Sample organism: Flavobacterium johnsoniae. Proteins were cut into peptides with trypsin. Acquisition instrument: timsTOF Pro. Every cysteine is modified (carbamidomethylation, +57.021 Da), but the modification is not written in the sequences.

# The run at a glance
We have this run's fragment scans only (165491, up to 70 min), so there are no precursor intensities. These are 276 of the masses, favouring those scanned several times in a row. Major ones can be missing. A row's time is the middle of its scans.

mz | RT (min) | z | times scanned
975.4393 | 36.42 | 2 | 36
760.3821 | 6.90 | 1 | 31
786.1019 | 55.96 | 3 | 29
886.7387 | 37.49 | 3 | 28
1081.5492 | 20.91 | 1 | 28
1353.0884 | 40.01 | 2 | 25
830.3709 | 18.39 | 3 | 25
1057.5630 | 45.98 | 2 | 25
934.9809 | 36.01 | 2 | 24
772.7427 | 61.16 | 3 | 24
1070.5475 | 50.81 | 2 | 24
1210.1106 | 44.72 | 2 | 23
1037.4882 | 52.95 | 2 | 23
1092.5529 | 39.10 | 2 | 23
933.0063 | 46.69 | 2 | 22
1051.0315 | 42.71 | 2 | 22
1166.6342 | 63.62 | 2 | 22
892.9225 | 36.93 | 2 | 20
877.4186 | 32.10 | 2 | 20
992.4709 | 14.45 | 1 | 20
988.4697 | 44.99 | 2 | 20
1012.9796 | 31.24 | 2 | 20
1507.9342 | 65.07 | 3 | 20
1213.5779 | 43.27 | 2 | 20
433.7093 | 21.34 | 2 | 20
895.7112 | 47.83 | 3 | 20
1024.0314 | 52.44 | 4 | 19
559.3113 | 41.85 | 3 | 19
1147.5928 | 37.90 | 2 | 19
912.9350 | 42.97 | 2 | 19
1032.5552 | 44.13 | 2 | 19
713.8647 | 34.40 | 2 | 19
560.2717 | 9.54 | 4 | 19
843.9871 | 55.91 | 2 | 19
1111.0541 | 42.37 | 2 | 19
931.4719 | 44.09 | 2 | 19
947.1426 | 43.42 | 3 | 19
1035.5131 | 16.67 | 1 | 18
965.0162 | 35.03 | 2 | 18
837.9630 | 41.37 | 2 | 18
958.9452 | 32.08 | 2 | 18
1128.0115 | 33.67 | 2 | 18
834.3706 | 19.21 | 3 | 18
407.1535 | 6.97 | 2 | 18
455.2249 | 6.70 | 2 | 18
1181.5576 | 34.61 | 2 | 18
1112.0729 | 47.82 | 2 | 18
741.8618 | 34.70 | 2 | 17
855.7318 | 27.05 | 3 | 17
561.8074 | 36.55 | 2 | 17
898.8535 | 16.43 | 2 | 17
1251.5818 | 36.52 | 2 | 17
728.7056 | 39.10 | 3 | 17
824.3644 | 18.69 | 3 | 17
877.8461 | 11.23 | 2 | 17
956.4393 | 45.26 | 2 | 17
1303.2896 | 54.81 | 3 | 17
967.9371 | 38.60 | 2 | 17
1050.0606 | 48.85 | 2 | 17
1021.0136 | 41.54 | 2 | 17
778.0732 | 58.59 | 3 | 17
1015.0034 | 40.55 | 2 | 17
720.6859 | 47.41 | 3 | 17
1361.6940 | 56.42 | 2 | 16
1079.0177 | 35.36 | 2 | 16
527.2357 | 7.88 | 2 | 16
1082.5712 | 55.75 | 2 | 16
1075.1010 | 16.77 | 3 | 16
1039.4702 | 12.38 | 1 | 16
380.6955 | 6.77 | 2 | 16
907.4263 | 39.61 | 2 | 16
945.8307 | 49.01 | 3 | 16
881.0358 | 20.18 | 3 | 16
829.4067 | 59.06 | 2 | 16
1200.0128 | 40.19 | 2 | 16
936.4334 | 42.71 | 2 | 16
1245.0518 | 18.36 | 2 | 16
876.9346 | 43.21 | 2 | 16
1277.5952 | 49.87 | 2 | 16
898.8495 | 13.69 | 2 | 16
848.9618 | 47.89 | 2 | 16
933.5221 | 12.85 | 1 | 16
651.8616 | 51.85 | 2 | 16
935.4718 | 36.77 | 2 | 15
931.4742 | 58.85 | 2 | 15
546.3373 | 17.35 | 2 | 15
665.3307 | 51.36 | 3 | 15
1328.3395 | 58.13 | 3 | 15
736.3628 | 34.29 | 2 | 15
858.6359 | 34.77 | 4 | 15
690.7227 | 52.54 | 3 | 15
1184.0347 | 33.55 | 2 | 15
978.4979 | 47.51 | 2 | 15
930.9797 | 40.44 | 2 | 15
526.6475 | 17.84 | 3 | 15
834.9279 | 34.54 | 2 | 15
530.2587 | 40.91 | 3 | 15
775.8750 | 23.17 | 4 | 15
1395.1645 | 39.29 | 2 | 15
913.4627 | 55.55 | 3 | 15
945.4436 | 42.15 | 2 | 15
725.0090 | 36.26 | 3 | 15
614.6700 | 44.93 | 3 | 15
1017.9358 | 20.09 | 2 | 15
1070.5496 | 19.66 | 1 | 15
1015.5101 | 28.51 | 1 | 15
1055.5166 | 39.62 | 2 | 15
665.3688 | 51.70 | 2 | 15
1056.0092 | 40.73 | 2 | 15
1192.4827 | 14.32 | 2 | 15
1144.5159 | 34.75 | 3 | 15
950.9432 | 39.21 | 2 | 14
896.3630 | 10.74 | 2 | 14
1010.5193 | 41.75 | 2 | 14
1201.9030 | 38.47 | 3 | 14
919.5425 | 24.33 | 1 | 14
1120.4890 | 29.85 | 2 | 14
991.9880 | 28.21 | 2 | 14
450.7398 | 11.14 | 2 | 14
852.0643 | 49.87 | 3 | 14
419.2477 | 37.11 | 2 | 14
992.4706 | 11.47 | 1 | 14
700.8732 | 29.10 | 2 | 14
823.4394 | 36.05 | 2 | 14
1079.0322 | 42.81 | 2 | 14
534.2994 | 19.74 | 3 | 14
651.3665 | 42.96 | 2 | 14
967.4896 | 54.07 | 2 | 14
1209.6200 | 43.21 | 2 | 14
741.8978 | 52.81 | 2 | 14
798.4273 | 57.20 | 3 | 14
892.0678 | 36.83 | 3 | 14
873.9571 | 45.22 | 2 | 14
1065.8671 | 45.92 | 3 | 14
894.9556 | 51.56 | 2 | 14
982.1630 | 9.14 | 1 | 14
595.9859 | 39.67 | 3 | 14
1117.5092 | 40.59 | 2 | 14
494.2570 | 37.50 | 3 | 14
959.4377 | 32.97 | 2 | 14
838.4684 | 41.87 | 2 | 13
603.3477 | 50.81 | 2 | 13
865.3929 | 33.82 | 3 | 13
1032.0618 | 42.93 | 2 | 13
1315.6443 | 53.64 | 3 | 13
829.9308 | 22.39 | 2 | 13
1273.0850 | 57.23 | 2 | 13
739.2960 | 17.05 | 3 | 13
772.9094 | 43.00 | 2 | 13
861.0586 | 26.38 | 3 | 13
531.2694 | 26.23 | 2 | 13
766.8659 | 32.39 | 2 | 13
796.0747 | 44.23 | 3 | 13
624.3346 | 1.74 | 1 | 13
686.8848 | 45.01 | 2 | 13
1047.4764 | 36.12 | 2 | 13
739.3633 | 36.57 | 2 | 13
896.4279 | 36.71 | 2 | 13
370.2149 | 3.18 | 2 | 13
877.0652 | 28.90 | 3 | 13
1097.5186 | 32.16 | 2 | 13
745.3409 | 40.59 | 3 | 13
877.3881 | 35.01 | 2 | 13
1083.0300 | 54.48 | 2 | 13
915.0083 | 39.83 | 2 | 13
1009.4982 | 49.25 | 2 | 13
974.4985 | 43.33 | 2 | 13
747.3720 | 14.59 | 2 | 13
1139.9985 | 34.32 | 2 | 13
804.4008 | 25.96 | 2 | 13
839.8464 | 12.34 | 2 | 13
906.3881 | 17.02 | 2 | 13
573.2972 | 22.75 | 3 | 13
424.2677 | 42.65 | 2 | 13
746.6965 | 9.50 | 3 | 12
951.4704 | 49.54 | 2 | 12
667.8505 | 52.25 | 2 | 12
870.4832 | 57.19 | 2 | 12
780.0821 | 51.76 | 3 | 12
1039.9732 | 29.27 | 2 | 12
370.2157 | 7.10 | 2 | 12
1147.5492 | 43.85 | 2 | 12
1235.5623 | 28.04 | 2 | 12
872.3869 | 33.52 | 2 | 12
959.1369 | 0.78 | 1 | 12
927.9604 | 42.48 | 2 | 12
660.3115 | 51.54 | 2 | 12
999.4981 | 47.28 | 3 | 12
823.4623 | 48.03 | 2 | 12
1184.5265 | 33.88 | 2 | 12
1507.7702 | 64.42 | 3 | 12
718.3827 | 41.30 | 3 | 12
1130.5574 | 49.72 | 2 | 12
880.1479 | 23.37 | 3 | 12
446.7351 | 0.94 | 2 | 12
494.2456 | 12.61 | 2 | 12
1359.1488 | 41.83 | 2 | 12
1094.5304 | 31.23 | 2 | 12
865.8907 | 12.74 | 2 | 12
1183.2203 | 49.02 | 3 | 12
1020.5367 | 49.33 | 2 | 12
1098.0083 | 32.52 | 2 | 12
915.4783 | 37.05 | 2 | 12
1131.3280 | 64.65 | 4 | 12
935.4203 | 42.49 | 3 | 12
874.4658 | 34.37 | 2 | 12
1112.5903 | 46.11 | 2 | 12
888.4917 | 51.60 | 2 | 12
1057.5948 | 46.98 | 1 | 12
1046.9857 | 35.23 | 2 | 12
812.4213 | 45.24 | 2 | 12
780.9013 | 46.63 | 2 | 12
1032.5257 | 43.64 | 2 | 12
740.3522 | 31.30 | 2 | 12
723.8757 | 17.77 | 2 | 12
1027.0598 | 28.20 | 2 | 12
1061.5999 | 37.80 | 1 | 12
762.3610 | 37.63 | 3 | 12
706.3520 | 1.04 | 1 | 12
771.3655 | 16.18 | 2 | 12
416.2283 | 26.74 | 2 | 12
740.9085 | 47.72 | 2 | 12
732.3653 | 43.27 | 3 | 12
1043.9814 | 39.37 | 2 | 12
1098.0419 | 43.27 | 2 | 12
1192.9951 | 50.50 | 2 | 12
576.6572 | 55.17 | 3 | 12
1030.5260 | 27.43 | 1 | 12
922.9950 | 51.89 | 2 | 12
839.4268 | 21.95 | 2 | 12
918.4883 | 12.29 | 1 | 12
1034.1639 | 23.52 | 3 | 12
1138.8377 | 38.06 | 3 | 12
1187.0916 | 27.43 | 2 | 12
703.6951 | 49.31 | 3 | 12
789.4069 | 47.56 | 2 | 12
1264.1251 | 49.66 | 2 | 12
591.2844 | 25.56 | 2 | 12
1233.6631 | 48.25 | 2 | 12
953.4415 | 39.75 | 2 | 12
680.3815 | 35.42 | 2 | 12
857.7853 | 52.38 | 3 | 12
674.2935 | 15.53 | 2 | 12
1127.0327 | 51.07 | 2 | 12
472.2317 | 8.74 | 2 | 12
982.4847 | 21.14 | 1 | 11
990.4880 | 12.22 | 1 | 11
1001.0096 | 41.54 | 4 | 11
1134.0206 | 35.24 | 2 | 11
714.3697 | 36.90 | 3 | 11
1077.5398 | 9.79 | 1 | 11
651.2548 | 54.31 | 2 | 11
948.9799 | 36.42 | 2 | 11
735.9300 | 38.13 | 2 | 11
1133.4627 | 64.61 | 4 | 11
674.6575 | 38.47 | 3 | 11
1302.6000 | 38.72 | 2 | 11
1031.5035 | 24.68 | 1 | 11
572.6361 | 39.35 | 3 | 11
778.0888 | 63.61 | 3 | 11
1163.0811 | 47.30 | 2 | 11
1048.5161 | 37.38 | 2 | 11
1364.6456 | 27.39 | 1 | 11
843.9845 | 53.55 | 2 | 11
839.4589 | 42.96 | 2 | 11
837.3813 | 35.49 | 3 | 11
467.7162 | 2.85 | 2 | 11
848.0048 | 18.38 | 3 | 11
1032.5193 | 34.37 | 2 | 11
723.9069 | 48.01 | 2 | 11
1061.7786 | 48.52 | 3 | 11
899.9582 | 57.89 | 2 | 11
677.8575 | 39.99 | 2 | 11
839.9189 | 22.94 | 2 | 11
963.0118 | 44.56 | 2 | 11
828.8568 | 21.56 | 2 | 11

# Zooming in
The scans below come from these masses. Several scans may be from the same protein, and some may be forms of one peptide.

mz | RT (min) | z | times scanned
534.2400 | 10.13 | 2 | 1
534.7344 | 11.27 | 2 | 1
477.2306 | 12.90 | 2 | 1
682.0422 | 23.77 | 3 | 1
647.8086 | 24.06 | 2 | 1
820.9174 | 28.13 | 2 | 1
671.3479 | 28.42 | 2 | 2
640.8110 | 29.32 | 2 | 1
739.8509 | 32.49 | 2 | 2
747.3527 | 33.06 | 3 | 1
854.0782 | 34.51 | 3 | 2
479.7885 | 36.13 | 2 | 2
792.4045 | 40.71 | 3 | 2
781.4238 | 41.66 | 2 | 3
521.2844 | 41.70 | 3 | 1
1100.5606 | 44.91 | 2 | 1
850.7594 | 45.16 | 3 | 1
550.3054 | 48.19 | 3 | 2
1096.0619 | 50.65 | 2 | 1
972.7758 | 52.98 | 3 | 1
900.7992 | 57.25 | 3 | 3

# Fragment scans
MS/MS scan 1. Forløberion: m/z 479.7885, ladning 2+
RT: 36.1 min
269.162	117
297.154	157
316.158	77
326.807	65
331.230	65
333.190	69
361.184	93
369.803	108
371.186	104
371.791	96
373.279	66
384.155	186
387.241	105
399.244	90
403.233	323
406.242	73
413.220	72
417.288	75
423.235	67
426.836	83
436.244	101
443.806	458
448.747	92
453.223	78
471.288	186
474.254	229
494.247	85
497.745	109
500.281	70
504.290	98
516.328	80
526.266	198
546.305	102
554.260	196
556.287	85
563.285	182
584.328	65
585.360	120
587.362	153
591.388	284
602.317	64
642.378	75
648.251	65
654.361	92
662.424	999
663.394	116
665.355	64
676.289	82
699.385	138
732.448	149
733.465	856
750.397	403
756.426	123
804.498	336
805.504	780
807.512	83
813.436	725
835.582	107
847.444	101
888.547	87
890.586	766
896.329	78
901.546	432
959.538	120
Proposed peptide: GPAAAFIAIK, probability 99%
Protein: Potassium-transporting ATPase potassium-binding subunit (kdpA, A5FIF9)
Ion assignments: a4 269.162 | b4 297.154 | y3 331.230 | int AAFI 403.233 | y5 591.388 | y6 662.424 | b8 699.385 | y7 733.465 | y8 804.498 | y9 901.546

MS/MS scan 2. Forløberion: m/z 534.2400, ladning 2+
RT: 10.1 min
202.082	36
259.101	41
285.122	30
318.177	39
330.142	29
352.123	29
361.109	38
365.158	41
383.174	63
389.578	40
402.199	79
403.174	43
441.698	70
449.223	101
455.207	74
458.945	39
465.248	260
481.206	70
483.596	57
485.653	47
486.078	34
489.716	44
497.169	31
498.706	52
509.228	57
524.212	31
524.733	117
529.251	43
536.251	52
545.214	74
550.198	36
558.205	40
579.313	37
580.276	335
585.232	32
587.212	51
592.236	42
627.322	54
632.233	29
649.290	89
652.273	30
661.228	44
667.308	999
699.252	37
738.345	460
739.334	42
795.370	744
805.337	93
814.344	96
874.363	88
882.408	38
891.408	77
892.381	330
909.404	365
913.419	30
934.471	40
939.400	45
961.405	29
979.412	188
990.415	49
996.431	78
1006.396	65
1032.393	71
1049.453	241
Proposed peptide: ASNGASDFGNK, probability 99%
Protein: Phosphoribosylformylglycinamidine synthase (purL, A5FAQ1)
Ion assignments: int SN 202.082 | y3 318.177 | b4 330.142 | b5-H2O 383.174 | y9^2 455.207 | y4 465.248 | y10-H2O^2 489.716 | y5 580.276 | b7-H2O 585.232 | y6-H2O 649.290 | y6 667.308 | y7 738.345 | y8 795.370 | y9-H2O 891.408 | y9-NH3 892.381 | y9 909.404 | y10-NH3 979.412 | y10 996.431

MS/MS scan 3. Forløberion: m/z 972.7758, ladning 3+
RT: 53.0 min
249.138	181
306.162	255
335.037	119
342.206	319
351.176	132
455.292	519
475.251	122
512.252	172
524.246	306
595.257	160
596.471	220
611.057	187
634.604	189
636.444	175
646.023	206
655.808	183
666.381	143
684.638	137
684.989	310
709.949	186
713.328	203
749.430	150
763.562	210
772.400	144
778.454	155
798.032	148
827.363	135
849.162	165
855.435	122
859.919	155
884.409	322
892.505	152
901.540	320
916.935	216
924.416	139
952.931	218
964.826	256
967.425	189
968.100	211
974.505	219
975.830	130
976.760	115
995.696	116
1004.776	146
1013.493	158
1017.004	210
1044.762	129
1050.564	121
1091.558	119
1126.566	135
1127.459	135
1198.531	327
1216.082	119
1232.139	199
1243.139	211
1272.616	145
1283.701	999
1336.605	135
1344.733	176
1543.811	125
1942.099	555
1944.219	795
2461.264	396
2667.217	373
Proposed peptide: FTFQSQSN(deam)GSKPMDYALEDFFGSSPK, probability 30%
Protein: Phosphoribosylformylglycinamidine synthase (purL, A5FAQ1), if the peptide is right
Ion assignments: y5 475.251 | b4 524.246 | b12^2 655.808 | y8 884.409

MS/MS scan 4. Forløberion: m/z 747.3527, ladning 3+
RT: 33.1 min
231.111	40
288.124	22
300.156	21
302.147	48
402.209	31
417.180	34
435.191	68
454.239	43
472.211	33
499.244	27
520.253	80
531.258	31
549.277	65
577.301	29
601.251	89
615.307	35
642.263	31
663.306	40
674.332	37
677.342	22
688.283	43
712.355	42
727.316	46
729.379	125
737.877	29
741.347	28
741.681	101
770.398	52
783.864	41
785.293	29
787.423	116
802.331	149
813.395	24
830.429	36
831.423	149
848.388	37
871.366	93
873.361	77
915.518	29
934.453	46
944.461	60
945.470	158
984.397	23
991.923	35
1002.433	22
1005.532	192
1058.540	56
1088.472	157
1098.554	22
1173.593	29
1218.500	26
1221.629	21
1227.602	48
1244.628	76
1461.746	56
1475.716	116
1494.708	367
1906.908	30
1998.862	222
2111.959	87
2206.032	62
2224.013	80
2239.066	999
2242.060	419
Proposed peptide: KLTDSEIFAFSQANSEHCR, probability 99%
Protein: Phosphoribosylformylglycinamidine synthase (purL, A5FAQ1)
Ion assignments: y3 472.211 | y4 601.251 | b6 674.332 | y5 688.283 | y12^2 727.316 | parent-H2O^3 741.347 | parent-NH3^3 741.681 | b7-NH3 770.398 | y13^2 783.864 | y6-NH3 785.293 | b7 787.423 | y6 802.331 | y14^2 848.388 | y7 873.361 | b17-H2O^2 944.461 | y8-NH3 984.397 | b9 1005.532 | y9 1088.472 | y10-NH3 1218.500 | b11-H2O 1221.629 | y17 1998.862 | y18 2111.959

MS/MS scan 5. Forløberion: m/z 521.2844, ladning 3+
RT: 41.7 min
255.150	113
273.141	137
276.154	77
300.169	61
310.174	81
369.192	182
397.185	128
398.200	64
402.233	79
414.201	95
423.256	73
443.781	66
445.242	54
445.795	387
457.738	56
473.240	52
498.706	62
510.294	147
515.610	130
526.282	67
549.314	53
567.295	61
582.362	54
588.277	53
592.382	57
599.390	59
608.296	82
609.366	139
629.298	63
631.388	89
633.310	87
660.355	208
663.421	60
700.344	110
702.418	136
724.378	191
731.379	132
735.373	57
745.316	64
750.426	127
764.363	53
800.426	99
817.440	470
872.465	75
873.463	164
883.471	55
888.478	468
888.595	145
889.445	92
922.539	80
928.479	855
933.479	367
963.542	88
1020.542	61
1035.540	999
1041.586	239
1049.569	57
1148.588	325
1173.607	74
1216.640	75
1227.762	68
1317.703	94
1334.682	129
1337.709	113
Proposed peptide: LNWLFADANKIEK, probability 99%
Protein: Phosphoribosylformylglycinamidine synthase (purL, A5FAQ1)
Ion assignments: y2 276.154 | b3-NH3 397.185 | parent-NH3^3 515.610 | y5 631.388 | y6 702.418 | y7-NH3 800.426 | y7 817.440 | y8 888.478 | y9 1035.540 | b10 1173.607 | y11-NH3 1317.703

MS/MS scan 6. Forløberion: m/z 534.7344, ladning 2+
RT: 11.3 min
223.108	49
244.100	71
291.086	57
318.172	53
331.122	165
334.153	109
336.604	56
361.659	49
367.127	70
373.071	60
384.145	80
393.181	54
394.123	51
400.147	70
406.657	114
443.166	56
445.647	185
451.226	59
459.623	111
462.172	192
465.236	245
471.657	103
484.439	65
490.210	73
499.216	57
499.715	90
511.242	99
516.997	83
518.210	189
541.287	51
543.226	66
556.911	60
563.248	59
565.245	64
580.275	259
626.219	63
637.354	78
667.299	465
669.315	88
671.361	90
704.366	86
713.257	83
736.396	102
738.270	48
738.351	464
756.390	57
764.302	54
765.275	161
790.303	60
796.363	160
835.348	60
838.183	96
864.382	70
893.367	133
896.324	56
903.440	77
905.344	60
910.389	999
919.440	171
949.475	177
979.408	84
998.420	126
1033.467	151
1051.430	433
Against scan 2, this peptide measures about 0.99 Da heavier. Shared peaks include scan 2's y3, y5, y6 and y7. Moved by the same mass: scan 2's b4 to 331.122, y9 to 910.389.
Proposed peptide: ASN(deam)GASDFGNK, probability 95%
Protein: Phosphoribosylformylglycinamidine synthase (purL, A5FAQ1)
Ion assignments: y3 318.172 | b4 331.122 | y6^2 334.153 | b5-H2O 384.145 | y10-H2O^2 490.210 | y10^2 499.216 | y5-NH3 563.248 | y5 580.275 | y6 667.299 | y7 738.351 | b9-H2O 790.303 | y9-NH3 893.367 | b10-NH3 905.344 | y9 910.389 | y10-H2O 979.408

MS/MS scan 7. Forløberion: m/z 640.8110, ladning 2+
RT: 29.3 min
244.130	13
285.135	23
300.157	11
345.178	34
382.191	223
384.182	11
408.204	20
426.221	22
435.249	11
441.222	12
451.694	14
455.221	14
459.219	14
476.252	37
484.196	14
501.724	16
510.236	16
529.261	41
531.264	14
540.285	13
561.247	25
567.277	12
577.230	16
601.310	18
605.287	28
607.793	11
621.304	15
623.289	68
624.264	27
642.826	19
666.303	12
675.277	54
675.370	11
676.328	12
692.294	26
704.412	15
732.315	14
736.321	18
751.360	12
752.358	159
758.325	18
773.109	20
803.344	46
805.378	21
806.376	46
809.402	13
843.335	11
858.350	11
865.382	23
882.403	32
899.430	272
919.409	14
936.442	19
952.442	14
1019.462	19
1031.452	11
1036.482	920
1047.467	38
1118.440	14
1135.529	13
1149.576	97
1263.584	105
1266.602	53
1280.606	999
Proposed peptide: MIHFFENQSK, probability 99%
Protein: Phosphoribosylformylglycinamidine synthase (purL, A5FAQ1)
Ion assignments: int HF 285.135 | y3-NH3 345.178 | b3 382.191 | b7-NH3^2 451.694 | y4-NH3 459.219 | y4 476.252 | y8-NH3^2 510.236 | b4 529.261 | int HFFE 561.247 | y5 605.287 | b5 676.328 | y6 752.358 | b6 805.378 | y7-NH3 882.403 | y7 899.430 | b7 919.409 | y8-NH3 1019.462 | y8 1036.482 | b8 1047.467 | y9 1149.576 | parent 1280.606

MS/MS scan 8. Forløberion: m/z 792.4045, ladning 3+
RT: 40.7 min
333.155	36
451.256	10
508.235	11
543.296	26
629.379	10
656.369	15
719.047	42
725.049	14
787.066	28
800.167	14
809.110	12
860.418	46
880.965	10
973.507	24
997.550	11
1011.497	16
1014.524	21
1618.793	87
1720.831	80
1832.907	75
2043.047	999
Proposed peptide: FGQPLITGSVLTFEHSENDRK, probability 90%
Protein: Phosphoribosylformylglycinamidine synthase (purL, A5FAQ1)
Ion assignments: b3 333.155 | b5 543.296 | b6 656.369 | y15^2 860.418 | y17^2 973.507 | y14 1618.793 | y16 1832.907 | y18 2043.047

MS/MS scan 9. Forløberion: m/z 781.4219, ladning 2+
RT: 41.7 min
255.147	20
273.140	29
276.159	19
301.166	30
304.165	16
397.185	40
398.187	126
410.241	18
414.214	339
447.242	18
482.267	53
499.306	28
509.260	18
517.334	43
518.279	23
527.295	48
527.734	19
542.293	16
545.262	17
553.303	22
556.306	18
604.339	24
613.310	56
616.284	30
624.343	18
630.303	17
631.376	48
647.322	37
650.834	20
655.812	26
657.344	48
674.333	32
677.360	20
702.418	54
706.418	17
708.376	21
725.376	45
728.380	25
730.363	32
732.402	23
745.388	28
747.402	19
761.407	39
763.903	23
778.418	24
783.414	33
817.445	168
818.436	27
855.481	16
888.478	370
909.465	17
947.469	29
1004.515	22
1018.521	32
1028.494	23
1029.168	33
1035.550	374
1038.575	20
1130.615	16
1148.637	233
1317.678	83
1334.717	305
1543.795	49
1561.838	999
The same neutral mass as scan 5, at another charge and at about the same time. Recurring here: that scan's y2, y5, y6, y7, y8 and y9.
Proposed peptide: LNWLFADANKIEK, probability 99%
Protein: Phosphoribosylformylglycinamidine synthase (purL, A5FAQ1)
Ion assignments: y2 276.159 | b3-NH3 397.185 | b3 414.214 | int WLF 447.242 | a4 499.306 | y4 517.334 | y9^2 518.279 | b4 527.295 | y5 631.376 | b5-NH3 657.344 | y6 702.418 | b12^2 708.376 | b6-NH3 728.380 | y7 817.445 | y8 888.478 | y9-NH3 1018.521 | b9-NH3 1028.494 | y9 1035.550 | y10-H2O 1130.615 | y10 1148.637 | y11-NH3 1317.678 | y11 1334.717 | parent 1561.838

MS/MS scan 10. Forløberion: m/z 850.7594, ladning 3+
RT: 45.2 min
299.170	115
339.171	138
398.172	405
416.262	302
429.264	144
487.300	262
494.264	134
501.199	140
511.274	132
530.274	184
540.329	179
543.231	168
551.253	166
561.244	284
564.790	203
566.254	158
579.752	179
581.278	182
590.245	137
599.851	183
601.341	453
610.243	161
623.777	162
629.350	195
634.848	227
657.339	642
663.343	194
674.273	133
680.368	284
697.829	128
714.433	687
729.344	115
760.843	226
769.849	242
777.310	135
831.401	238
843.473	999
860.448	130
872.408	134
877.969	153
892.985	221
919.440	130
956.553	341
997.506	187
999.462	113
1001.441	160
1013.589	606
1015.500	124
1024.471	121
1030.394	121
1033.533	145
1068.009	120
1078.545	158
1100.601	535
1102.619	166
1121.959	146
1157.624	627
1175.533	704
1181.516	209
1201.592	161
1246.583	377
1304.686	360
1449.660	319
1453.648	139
Proposed peptide: IGMGGAAVSSADTGAFGSGIELNAIQR, probability 99%
Protein: Phosphoribosylformylglycinamidine synthase (purL, A5FAQ1)
Ion assignments: int LNA 299.170 | y3 416.262 | y4 487.300 | y5 601.341 | b8 657.339 | y6 714.433 | b10 831.401 | y7 843.473 | y17^2 860.448 | y8 956.553 | b12-H2O 999.462 | y9 1013.589 | y10 1100.601 | y11 1157.624 | b14 1175.533 | b15 1246.583 | y12 1304.686

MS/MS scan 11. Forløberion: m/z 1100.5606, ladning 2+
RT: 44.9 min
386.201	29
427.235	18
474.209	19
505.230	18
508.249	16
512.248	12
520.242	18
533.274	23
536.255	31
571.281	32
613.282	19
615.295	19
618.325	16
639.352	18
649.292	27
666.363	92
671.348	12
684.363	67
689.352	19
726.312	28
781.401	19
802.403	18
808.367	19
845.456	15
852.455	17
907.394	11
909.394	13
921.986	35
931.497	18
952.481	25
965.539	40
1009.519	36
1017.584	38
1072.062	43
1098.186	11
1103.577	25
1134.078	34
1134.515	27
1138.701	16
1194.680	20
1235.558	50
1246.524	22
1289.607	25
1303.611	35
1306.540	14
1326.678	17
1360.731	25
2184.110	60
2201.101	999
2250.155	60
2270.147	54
Proposed peptide: LAGGQGSLPLAGTAVYMTSYSR, probability 90%
Protein: Phosphoribosylformylglycinamidine synthase (purL, A5FAQ1)
Ion assignments: b5 427.235 | y4 512.248 | b7 571.281 | y5 613.282 | b8-H2O 666.363 | b8 684.363 | y6-H2O 726.312 | y7 907.394 | b11 965.539 | y11 1235.558 | y12-NH3 1289.607

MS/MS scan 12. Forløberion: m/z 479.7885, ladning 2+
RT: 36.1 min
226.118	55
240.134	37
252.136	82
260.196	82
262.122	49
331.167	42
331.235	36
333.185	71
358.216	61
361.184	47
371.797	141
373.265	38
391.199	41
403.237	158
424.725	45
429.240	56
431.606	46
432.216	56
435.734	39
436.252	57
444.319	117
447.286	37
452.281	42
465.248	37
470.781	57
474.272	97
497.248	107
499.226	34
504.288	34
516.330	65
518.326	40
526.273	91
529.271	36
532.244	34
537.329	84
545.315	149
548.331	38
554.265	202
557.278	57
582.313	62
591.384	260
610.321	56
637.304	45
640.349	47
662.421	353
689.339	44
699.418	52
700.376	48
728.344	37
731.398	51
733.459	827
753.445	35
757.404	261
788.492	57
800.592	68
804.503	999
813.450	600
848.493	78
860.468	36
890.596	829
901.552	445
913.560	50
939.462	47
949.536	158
Same precursor as scan 1 and at about the same time. Recurring here: scan 1's y3, y5, y6, y7, y8 and y9.
Proposed peptide: GPAAAFIAIK, probability 99%
Protein: Potassium-transporting ATPase potassium-binding subunit (kdpA, A5FIF9)
Ion assignments: b3 226.118 | int PAA 240.134 | y2 260.196 | y3 331.235 | int AAAF 361.184 | y4 444.319 | parent-H2O^2 470.781 | b6-H2O 497.248 | y5 591.384 | y6 662.421 | y7 733.459 | y8 804.503 | y9 901.552

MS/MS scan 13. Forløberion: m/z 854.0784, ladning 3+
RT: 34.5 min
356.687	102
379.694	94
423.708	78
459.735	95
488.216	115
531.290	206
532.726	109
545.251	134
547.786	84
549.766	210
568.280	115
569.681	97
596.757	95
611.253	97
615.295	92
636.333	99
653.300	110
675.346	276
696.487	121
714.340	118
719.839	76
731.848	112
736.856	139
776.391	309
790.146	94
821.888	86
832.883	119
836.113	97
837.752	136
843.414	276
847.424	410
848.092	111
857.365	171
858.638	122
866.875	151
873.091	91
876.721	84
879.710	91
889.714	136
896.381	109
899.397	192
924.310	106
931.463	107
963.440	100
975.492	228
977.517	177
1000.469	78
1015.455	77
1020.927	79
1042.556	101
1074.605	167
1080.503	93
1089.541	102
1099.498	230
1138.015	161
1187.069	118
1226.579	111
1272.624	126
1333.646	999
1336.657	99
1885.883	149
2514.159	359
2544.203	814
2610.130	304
Proposed peptide: AETHNFPTTVEPFNGAATGSGGEIR, probability 90%
Protein: Phosphoribosylformylglycinamidine synthase (purL, A5FAQ1)
Ion assignments: y8-H2O^2 379.694 | y10^2 459.735 | int EPFN 488.216 | y5 531.290 | b10^2 549.766 | y7 675.346 | y15^2 731.848 | y8 776.391 | b15^2 821.888 | y9 847.424 | b19-NH3^2 963.440 | y11 975.492 | b20^2 1015.455 | b10-H2O 1080.503 | y12 1089.541 | y14 1333.646 | b18 1885.883

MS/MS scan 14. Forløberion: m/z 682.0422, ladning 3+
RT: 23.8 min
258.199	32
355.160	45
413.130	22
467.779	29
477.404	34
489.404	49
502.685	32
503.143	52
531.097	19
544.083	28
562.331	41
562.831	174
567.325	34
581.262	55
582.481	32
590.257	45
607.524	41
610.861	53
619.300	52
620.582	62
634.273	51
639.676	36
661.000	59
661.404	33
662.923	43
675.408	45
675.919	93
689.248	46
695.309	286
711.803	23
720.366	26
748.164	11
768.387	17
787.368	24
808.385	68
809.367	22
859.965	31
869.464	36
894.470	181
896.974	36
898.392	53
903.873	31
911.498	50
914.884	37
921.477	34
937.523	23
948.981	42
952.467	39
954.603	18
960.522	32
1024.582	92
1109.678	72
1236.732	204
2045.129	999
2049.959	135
Proposed peptide: KKPQEGDKIVILGGENYR, probability 90%
Protein: Phosphoribosylformylglycinamidine synthase (purL, A5FAQ1)
Ion assignments: int PQE 355.160 | b10^2 562.331 | y10^2 567.325 | y4 581.262 | b12^2 675.408 | y6 695.309 | y7 808.385 | y16^2 894.470 | b8 911.498 | y8 921.477 | b9 1024.582 | b11 1236.732

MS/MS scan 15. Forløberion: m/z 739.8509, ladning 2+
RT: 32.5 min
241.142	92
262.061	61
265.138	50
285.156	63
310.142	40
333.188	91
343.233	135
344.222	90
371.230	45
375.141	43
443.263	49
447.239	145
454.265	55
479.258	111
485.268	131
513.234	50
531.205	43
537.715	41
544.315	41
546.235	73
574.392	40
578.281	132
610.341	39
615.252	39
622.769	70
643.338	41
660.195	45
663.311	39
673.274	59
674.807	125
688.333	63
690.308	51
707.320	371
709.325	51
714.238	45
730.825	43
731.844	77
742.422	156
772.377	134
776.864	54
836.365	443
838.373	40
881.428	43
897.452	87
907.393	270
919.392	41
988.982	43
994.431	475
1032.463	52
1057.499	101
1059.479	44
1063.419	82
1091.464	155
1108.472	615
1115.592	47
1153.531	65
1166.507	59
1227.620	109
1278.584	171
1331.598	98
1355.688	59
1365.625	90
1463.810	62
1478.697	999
Proposed peptide: ISGINSAEEMNWK, probability 99%
Protein: Potassium-transporting ATPase potassium-binding subunit (kdpA, A5FIF9)
Ion assignments: int GIN 285.156 | y2 333.188 | a4 343.233 | b4 371.230 | y3 447.239 | b5 485.268 | y9-NH3^2 546.235 | y4 578.281 | b7 643.338 | y12-NH3^2 674.807 | y5 707.320 | b8 772.377 | y6 836.365 | y7 907.393 | y8 994.431 | b10 1032.463 | y9-NH3 1091.464 | y9 1108.472 | y11 1278.584 | y12 1365.625 | parent 1478.697

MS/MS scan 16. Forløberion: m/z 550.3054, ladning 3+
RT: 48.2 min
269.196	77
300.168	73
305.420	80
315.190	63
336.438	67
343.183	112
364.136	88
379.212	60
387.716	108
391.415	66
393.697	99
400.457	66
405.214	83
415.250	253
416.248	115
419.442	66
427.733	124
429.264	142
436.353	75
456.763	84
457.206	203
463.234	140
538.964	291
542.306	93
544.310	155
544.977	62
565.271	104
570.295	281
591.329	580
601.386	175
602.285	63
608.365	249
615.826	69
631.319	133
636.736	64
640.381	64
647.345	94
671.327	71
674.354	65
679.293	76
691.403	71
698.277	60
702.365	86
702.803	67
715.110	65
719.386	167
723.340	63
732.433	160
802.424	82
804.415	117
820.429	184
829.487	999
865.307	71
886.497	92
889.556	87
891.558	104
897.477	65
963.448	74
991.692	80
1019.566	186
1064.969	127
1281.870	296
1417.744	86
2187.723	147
Proposed peptide: KWLYQTPMDILIK, probability 90%
Protein: Phosphoribosylformylglycinamidine synthase (purL, A5FAQ1)
Ion assignments: int LYQ 405.214 | y7^2 415.250 | y8-H2O^2 456.763 | int WLY 463.234 | parent-H2O^3 544.310 | int PMDIL 570.295 | b4 591.329 | y5 601.386 | b5-NH3 702.365 | b5 719.386 | y6 732.433 | b6-H2O 802.424 | b6 820.429 | y7 829.487

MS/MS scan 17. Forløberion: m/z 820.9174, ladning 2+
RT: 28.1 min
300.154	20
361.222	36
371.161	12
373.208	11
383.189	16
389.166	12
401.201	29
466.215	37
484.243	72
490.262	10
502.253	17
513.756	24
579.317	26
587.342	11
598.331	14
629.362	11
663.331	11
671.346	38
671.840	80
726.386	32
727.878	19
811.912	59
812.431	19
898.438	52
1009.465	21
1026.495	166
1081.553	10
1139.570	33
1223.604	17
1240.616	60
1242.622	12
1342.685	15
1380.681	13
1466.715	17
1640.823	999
Proposed peptide: DAITTLQGDHVEVSR, probability 99%
Protein: Potassium-transporting ATPase potassium-binding subunit (kdpA, A5FIF9)
Ion assignments: b3 300.154 | y3 361.222 | a4 373.208 | b4-H2O 383.189 | b4 401.201 | b5-H2O 484.243 | y4 490.262 | b5 502.253 | y9^2 513.756 | y12^2 671.346 | y6 726.386 | y13^2 727.878 | parent-H2O^2 811.912 | y8 898.438 | y9-NH3 1009.465 | y9 1026.495 | y10 1139.570 | y11-NH3 1223.604 | y11 1240.616 | b14 1466.715 | parent 1640.823

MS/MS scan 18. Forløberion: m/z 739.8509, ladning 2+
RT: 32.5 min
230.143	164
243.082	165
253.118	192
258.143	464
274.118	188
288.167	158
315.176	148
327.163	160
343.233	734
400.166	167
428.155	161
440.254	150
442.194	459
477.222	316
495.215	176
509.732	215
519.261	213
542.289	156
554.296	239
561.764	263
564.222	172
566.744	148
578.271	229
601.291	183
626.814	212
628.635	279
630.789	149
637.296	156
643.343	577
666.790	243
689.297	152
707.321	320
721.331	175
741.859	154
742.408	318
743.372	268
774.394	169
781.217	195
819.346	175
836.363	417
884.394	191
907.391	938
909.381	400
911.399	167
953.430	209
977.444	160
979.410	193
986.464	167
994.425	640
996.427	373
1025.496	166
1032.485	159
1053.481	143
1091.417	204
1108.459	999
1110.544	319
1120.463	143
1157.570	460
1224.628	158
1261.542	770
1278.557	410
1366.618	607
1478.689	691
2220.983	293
The same precursor as scan 15 and at about the same time. Recurring here: that scan's b10, y4, y5, y6, y7, y8, y9 and y11.
Proposed peptide: ISGINSAEEMNWK, probability 99%
Protein: Potassium-transporting ATPase potassium-binding subunit (kdpA, A5FIF9)
Ion assignments: b3 258.143 | b6-H2O 554.296 | y4 578.271 | y11-H2O^2 630.789 | b7 643.343 | y5-H2O 689.297 | y5 707.321 | y6-NH3 819.346 | y6 836.363 | b9-NH3 884.394 | y7 907.391 | y8 994.425 | b10 1032.485 | y9 1108.459 | y11-NH3 1261.542 | y11 1278.557 | parent 1478.689

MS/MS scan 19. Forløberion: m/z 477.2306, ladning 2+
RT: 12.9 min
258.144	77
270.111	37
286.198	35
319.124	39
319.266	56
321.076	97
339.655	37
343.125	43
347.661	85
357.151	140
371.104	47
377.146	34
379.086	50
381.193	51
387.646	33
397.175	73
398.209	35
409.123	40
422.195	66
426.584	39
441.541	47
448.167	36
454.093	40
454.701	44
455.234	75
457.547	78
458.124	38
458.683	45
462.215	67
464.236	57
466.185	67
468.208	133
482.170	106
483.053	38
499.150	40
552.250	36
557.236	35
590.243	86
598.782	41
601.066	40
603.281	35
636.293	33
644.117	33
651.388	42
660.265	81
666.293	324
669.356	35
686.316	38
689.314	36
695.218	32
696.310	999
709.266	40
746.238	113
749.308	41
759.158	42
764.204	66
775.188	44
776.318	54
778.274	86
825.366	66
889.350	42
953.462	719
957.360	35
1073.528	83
Proposed peptide: unassigned

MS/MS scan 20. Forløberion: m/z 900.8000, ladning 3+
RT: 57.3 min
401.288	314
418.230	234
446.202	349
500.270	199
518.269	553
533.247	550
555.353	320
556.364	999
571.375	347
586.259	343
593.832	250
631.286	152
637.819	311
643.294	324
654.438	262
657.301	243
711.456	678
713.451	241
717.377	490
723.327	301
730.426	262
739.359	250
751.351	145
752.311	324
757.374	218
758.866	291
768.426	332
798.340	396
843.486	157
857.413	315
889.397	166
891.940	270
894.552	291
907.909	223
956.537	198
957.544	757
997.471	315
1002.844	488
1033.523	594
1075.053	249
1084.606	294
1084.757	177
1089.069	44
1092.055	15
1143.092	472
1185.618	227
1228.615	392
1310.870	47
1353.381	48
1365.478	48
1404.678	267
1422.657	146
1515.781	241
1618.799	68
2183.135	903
Proposed peptide: ATMITPWSTNAVEITQNMGVPGIIR, probability 90%
Protein: Phosphoribosylformylglycinamidine synthase (purL, A5FAQ1)
Ion assignments: y3 401.288 | b5 518.269 | y5 555.353 | y6 654.438 | int PWSTNA 657.301 | y7 711.456 | y9 956.537 | y10 1084.606 | y20^2 1092.055 | y11 1185.618 | b14 1515.781 | y20 2183.135

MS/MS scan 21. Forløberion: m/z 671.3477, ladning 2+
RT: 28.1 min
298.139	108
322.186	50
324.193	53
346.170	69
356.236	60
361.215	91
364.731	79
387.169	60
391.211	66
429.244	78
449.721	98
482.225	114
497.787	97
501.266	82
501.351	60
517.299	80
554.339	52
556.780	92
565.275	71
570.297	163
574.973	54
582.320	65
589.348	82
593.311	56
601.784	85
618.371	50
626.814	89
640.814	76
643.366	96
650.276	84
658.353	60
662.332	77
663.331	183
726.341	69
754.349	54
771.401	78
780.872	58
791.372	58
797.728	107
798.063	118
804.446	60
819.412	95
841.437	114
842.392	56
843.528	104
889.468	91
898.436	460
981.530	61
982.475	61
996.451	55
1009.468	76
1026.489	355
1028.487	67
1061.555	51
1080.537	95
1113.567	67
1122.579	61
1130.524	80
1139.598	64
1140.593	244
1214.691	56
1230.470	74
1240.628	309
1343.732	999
Against scan 17, the neutral mass is about 299.14 Da lighter. The peaks in common include that scan's y3, y8, y9 and y11.
Proposed peptide: TTLQGDHVEVSR, probability 99%
Protein: Potassium-transporting ATPase potassium-binding subunit (kdpA, A5FIF9)
Ion assignments: y3 361.215 | y8^2 449.721 | b9-H2O^2 482.225 | b5 501.266 | y10^2 570.297 | parent-H2O^2 662.332 | y8 898.436 | y9-NH3 1009.468 | y9 1026.489 | b10 1080.537 | y10 1139.598 | y11 1240.628

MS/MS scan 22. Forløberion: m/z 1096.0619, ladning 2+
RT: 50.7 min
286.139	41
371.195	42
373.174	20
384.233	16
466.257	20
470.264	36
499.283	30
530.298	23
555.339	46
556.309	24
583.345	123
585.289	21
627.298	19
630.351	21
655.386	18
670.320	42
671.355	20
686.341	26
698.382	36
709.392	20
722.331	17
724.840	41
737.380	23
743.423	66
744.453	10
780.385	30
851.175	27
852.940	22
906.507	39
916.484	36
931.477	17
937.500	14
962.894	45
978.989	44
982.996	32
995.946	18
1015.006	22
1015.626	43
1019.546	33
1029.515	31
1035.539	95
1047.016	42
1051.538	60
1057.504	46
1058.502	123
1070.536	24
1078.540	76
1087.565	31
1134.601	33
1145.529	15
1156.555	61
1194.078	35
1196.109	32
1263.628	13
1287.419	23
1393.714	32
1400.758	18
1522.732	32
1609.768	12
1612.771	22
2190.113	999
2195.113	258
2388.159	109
Proposed peptide: VEGLALSEEEVEYLNNLAAK, probability 90%
Protein: Phosphoribosylformylglycinamidine synthase (purL, A5FAQ1)
Ion assignments: b3 286.139 | b5 470.264 | y5-NH3 499.283 | b6 583.345 | y6 630.351 | y8 906.507 | y9 1035.539 | b10 1057.504 | parent-NH3^2 1087.565 | y10 1134.601 | b11 1156.555

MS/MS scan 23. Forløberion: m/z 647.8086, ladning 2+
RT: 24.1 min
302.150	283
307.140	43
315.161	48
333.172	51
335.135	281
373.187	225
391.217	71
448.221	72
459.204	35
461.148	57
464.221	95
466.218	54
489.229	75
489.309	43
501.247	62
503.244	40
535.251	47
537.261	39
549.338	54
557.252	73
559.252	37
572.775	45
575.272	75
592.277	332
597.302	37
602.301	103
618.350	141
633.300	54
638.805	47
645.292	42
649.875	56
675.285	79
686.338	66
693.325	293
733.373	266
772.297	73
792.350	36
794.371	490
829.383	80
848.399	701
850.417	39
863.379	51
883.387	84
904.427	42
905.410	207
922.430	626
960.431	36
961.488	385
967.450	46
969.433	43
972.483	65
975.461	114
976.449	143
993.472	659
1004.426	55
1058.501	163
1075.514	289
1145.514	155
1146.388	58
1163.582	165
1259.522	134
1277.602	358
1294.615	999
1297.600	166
Proposed peptide: MGIAQTTGAMEGK, probability 99%
Protein: Potassium-transporting ATPase potassium-binding subunit (kdpA, A5FIF9)
Ion assignments: b3 302.150 | y3-H2O 315.161 | y3 333.172 | b4 373.187 | y4 464.221 | b5 501.247 | y5 535.251 | y6 592.277 | b6 602.301 | parent-H2O^2 638.805 | y7 693.325 | y8 794.371 | y9-H2O 904.427 | y9-NH3 905.410 | y9 922.430 | y10-H2O 975.461 | y10-NH3 976.449 | y10 993.472 | y12 1163.582 | parent 1294.615

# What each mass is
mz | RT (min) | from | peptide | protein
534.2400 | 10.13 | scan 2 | ASNGASDFGNK | purL
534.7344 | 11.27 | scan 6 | ASN(deam)GASDFGNK | purL
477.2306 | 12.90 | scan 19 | unassigned | -
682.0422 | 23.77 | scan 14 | KKPQEGDKIVILGGENYR | purL
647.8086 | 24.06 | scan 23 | MGIAQTTGAMEGK | kdpA
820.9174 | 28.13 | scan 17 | DAITTLQGDHVEVSR | kdpA
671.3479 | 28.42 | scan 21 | TTLQGDHVEVSR | kdpA
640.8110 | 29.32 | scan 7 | MIHFFENQSK | purL
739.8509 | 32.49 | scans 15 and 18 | ISGINSAEEMNWK | kdpA
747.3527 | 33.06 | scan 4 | KLTDSEIFAFSQANSEHCR | purL
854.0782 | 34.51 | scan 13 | AETHNFPTTVEPFNGAATGSGGEIR | purL
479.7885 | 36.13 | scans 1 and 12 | GPAAAFIAIK | kdpA
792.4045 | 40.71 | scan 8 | FGQPLITGSVLTFEHSENDRK | purL
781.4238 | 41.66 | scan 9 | LNWLFADANKIEK | purL
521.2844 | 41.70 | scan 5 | LNWLFADANKIEK | purL
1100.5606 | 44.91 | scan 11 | LAGGQGSLPLAGTAVYMTSYSR | purL
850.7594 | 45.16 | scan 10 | IGMGGAAVSSADTGAFGSGIELNAIQR | purL
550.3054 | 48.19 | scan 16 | KWLYQTPMDILIK | purL
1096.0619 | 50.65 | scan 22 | VEGLALSEEEVEYLNNLAAK | purL
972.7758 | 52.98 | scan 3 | FTFQSQSN(deam)GSKPMDYALEDFFGSSPK (only a guess) | purL, if the peptide is right
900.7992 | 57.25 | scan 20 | ATMITPWSTNAVEITQNMGVPGIIR | purL

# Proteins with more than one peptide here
- Scans 1, 12, 15, 17, 18, 21 and 23: 5 peptides of Potassium-transporting ATPase potassium-binding subunit (kdpA, A5FIF9). These scans cover residues 51-63, 204-228 and 314-326 of its 573 residues.
- Scans 2, 4, 5, 6, 7, 8, 9, 10, 11, 13, 14, 16, 20 and 22: 12 peptides of Phosphoribosylformylglycinamidine synthase (purL, A5FAQ1). These scans cover residues 1-10, 29-41, 53-77, 128-147, 151-169, 246-270, 273-294, 309-353 and 377-421 of its 1217 residues. Scan 3 may belong here too.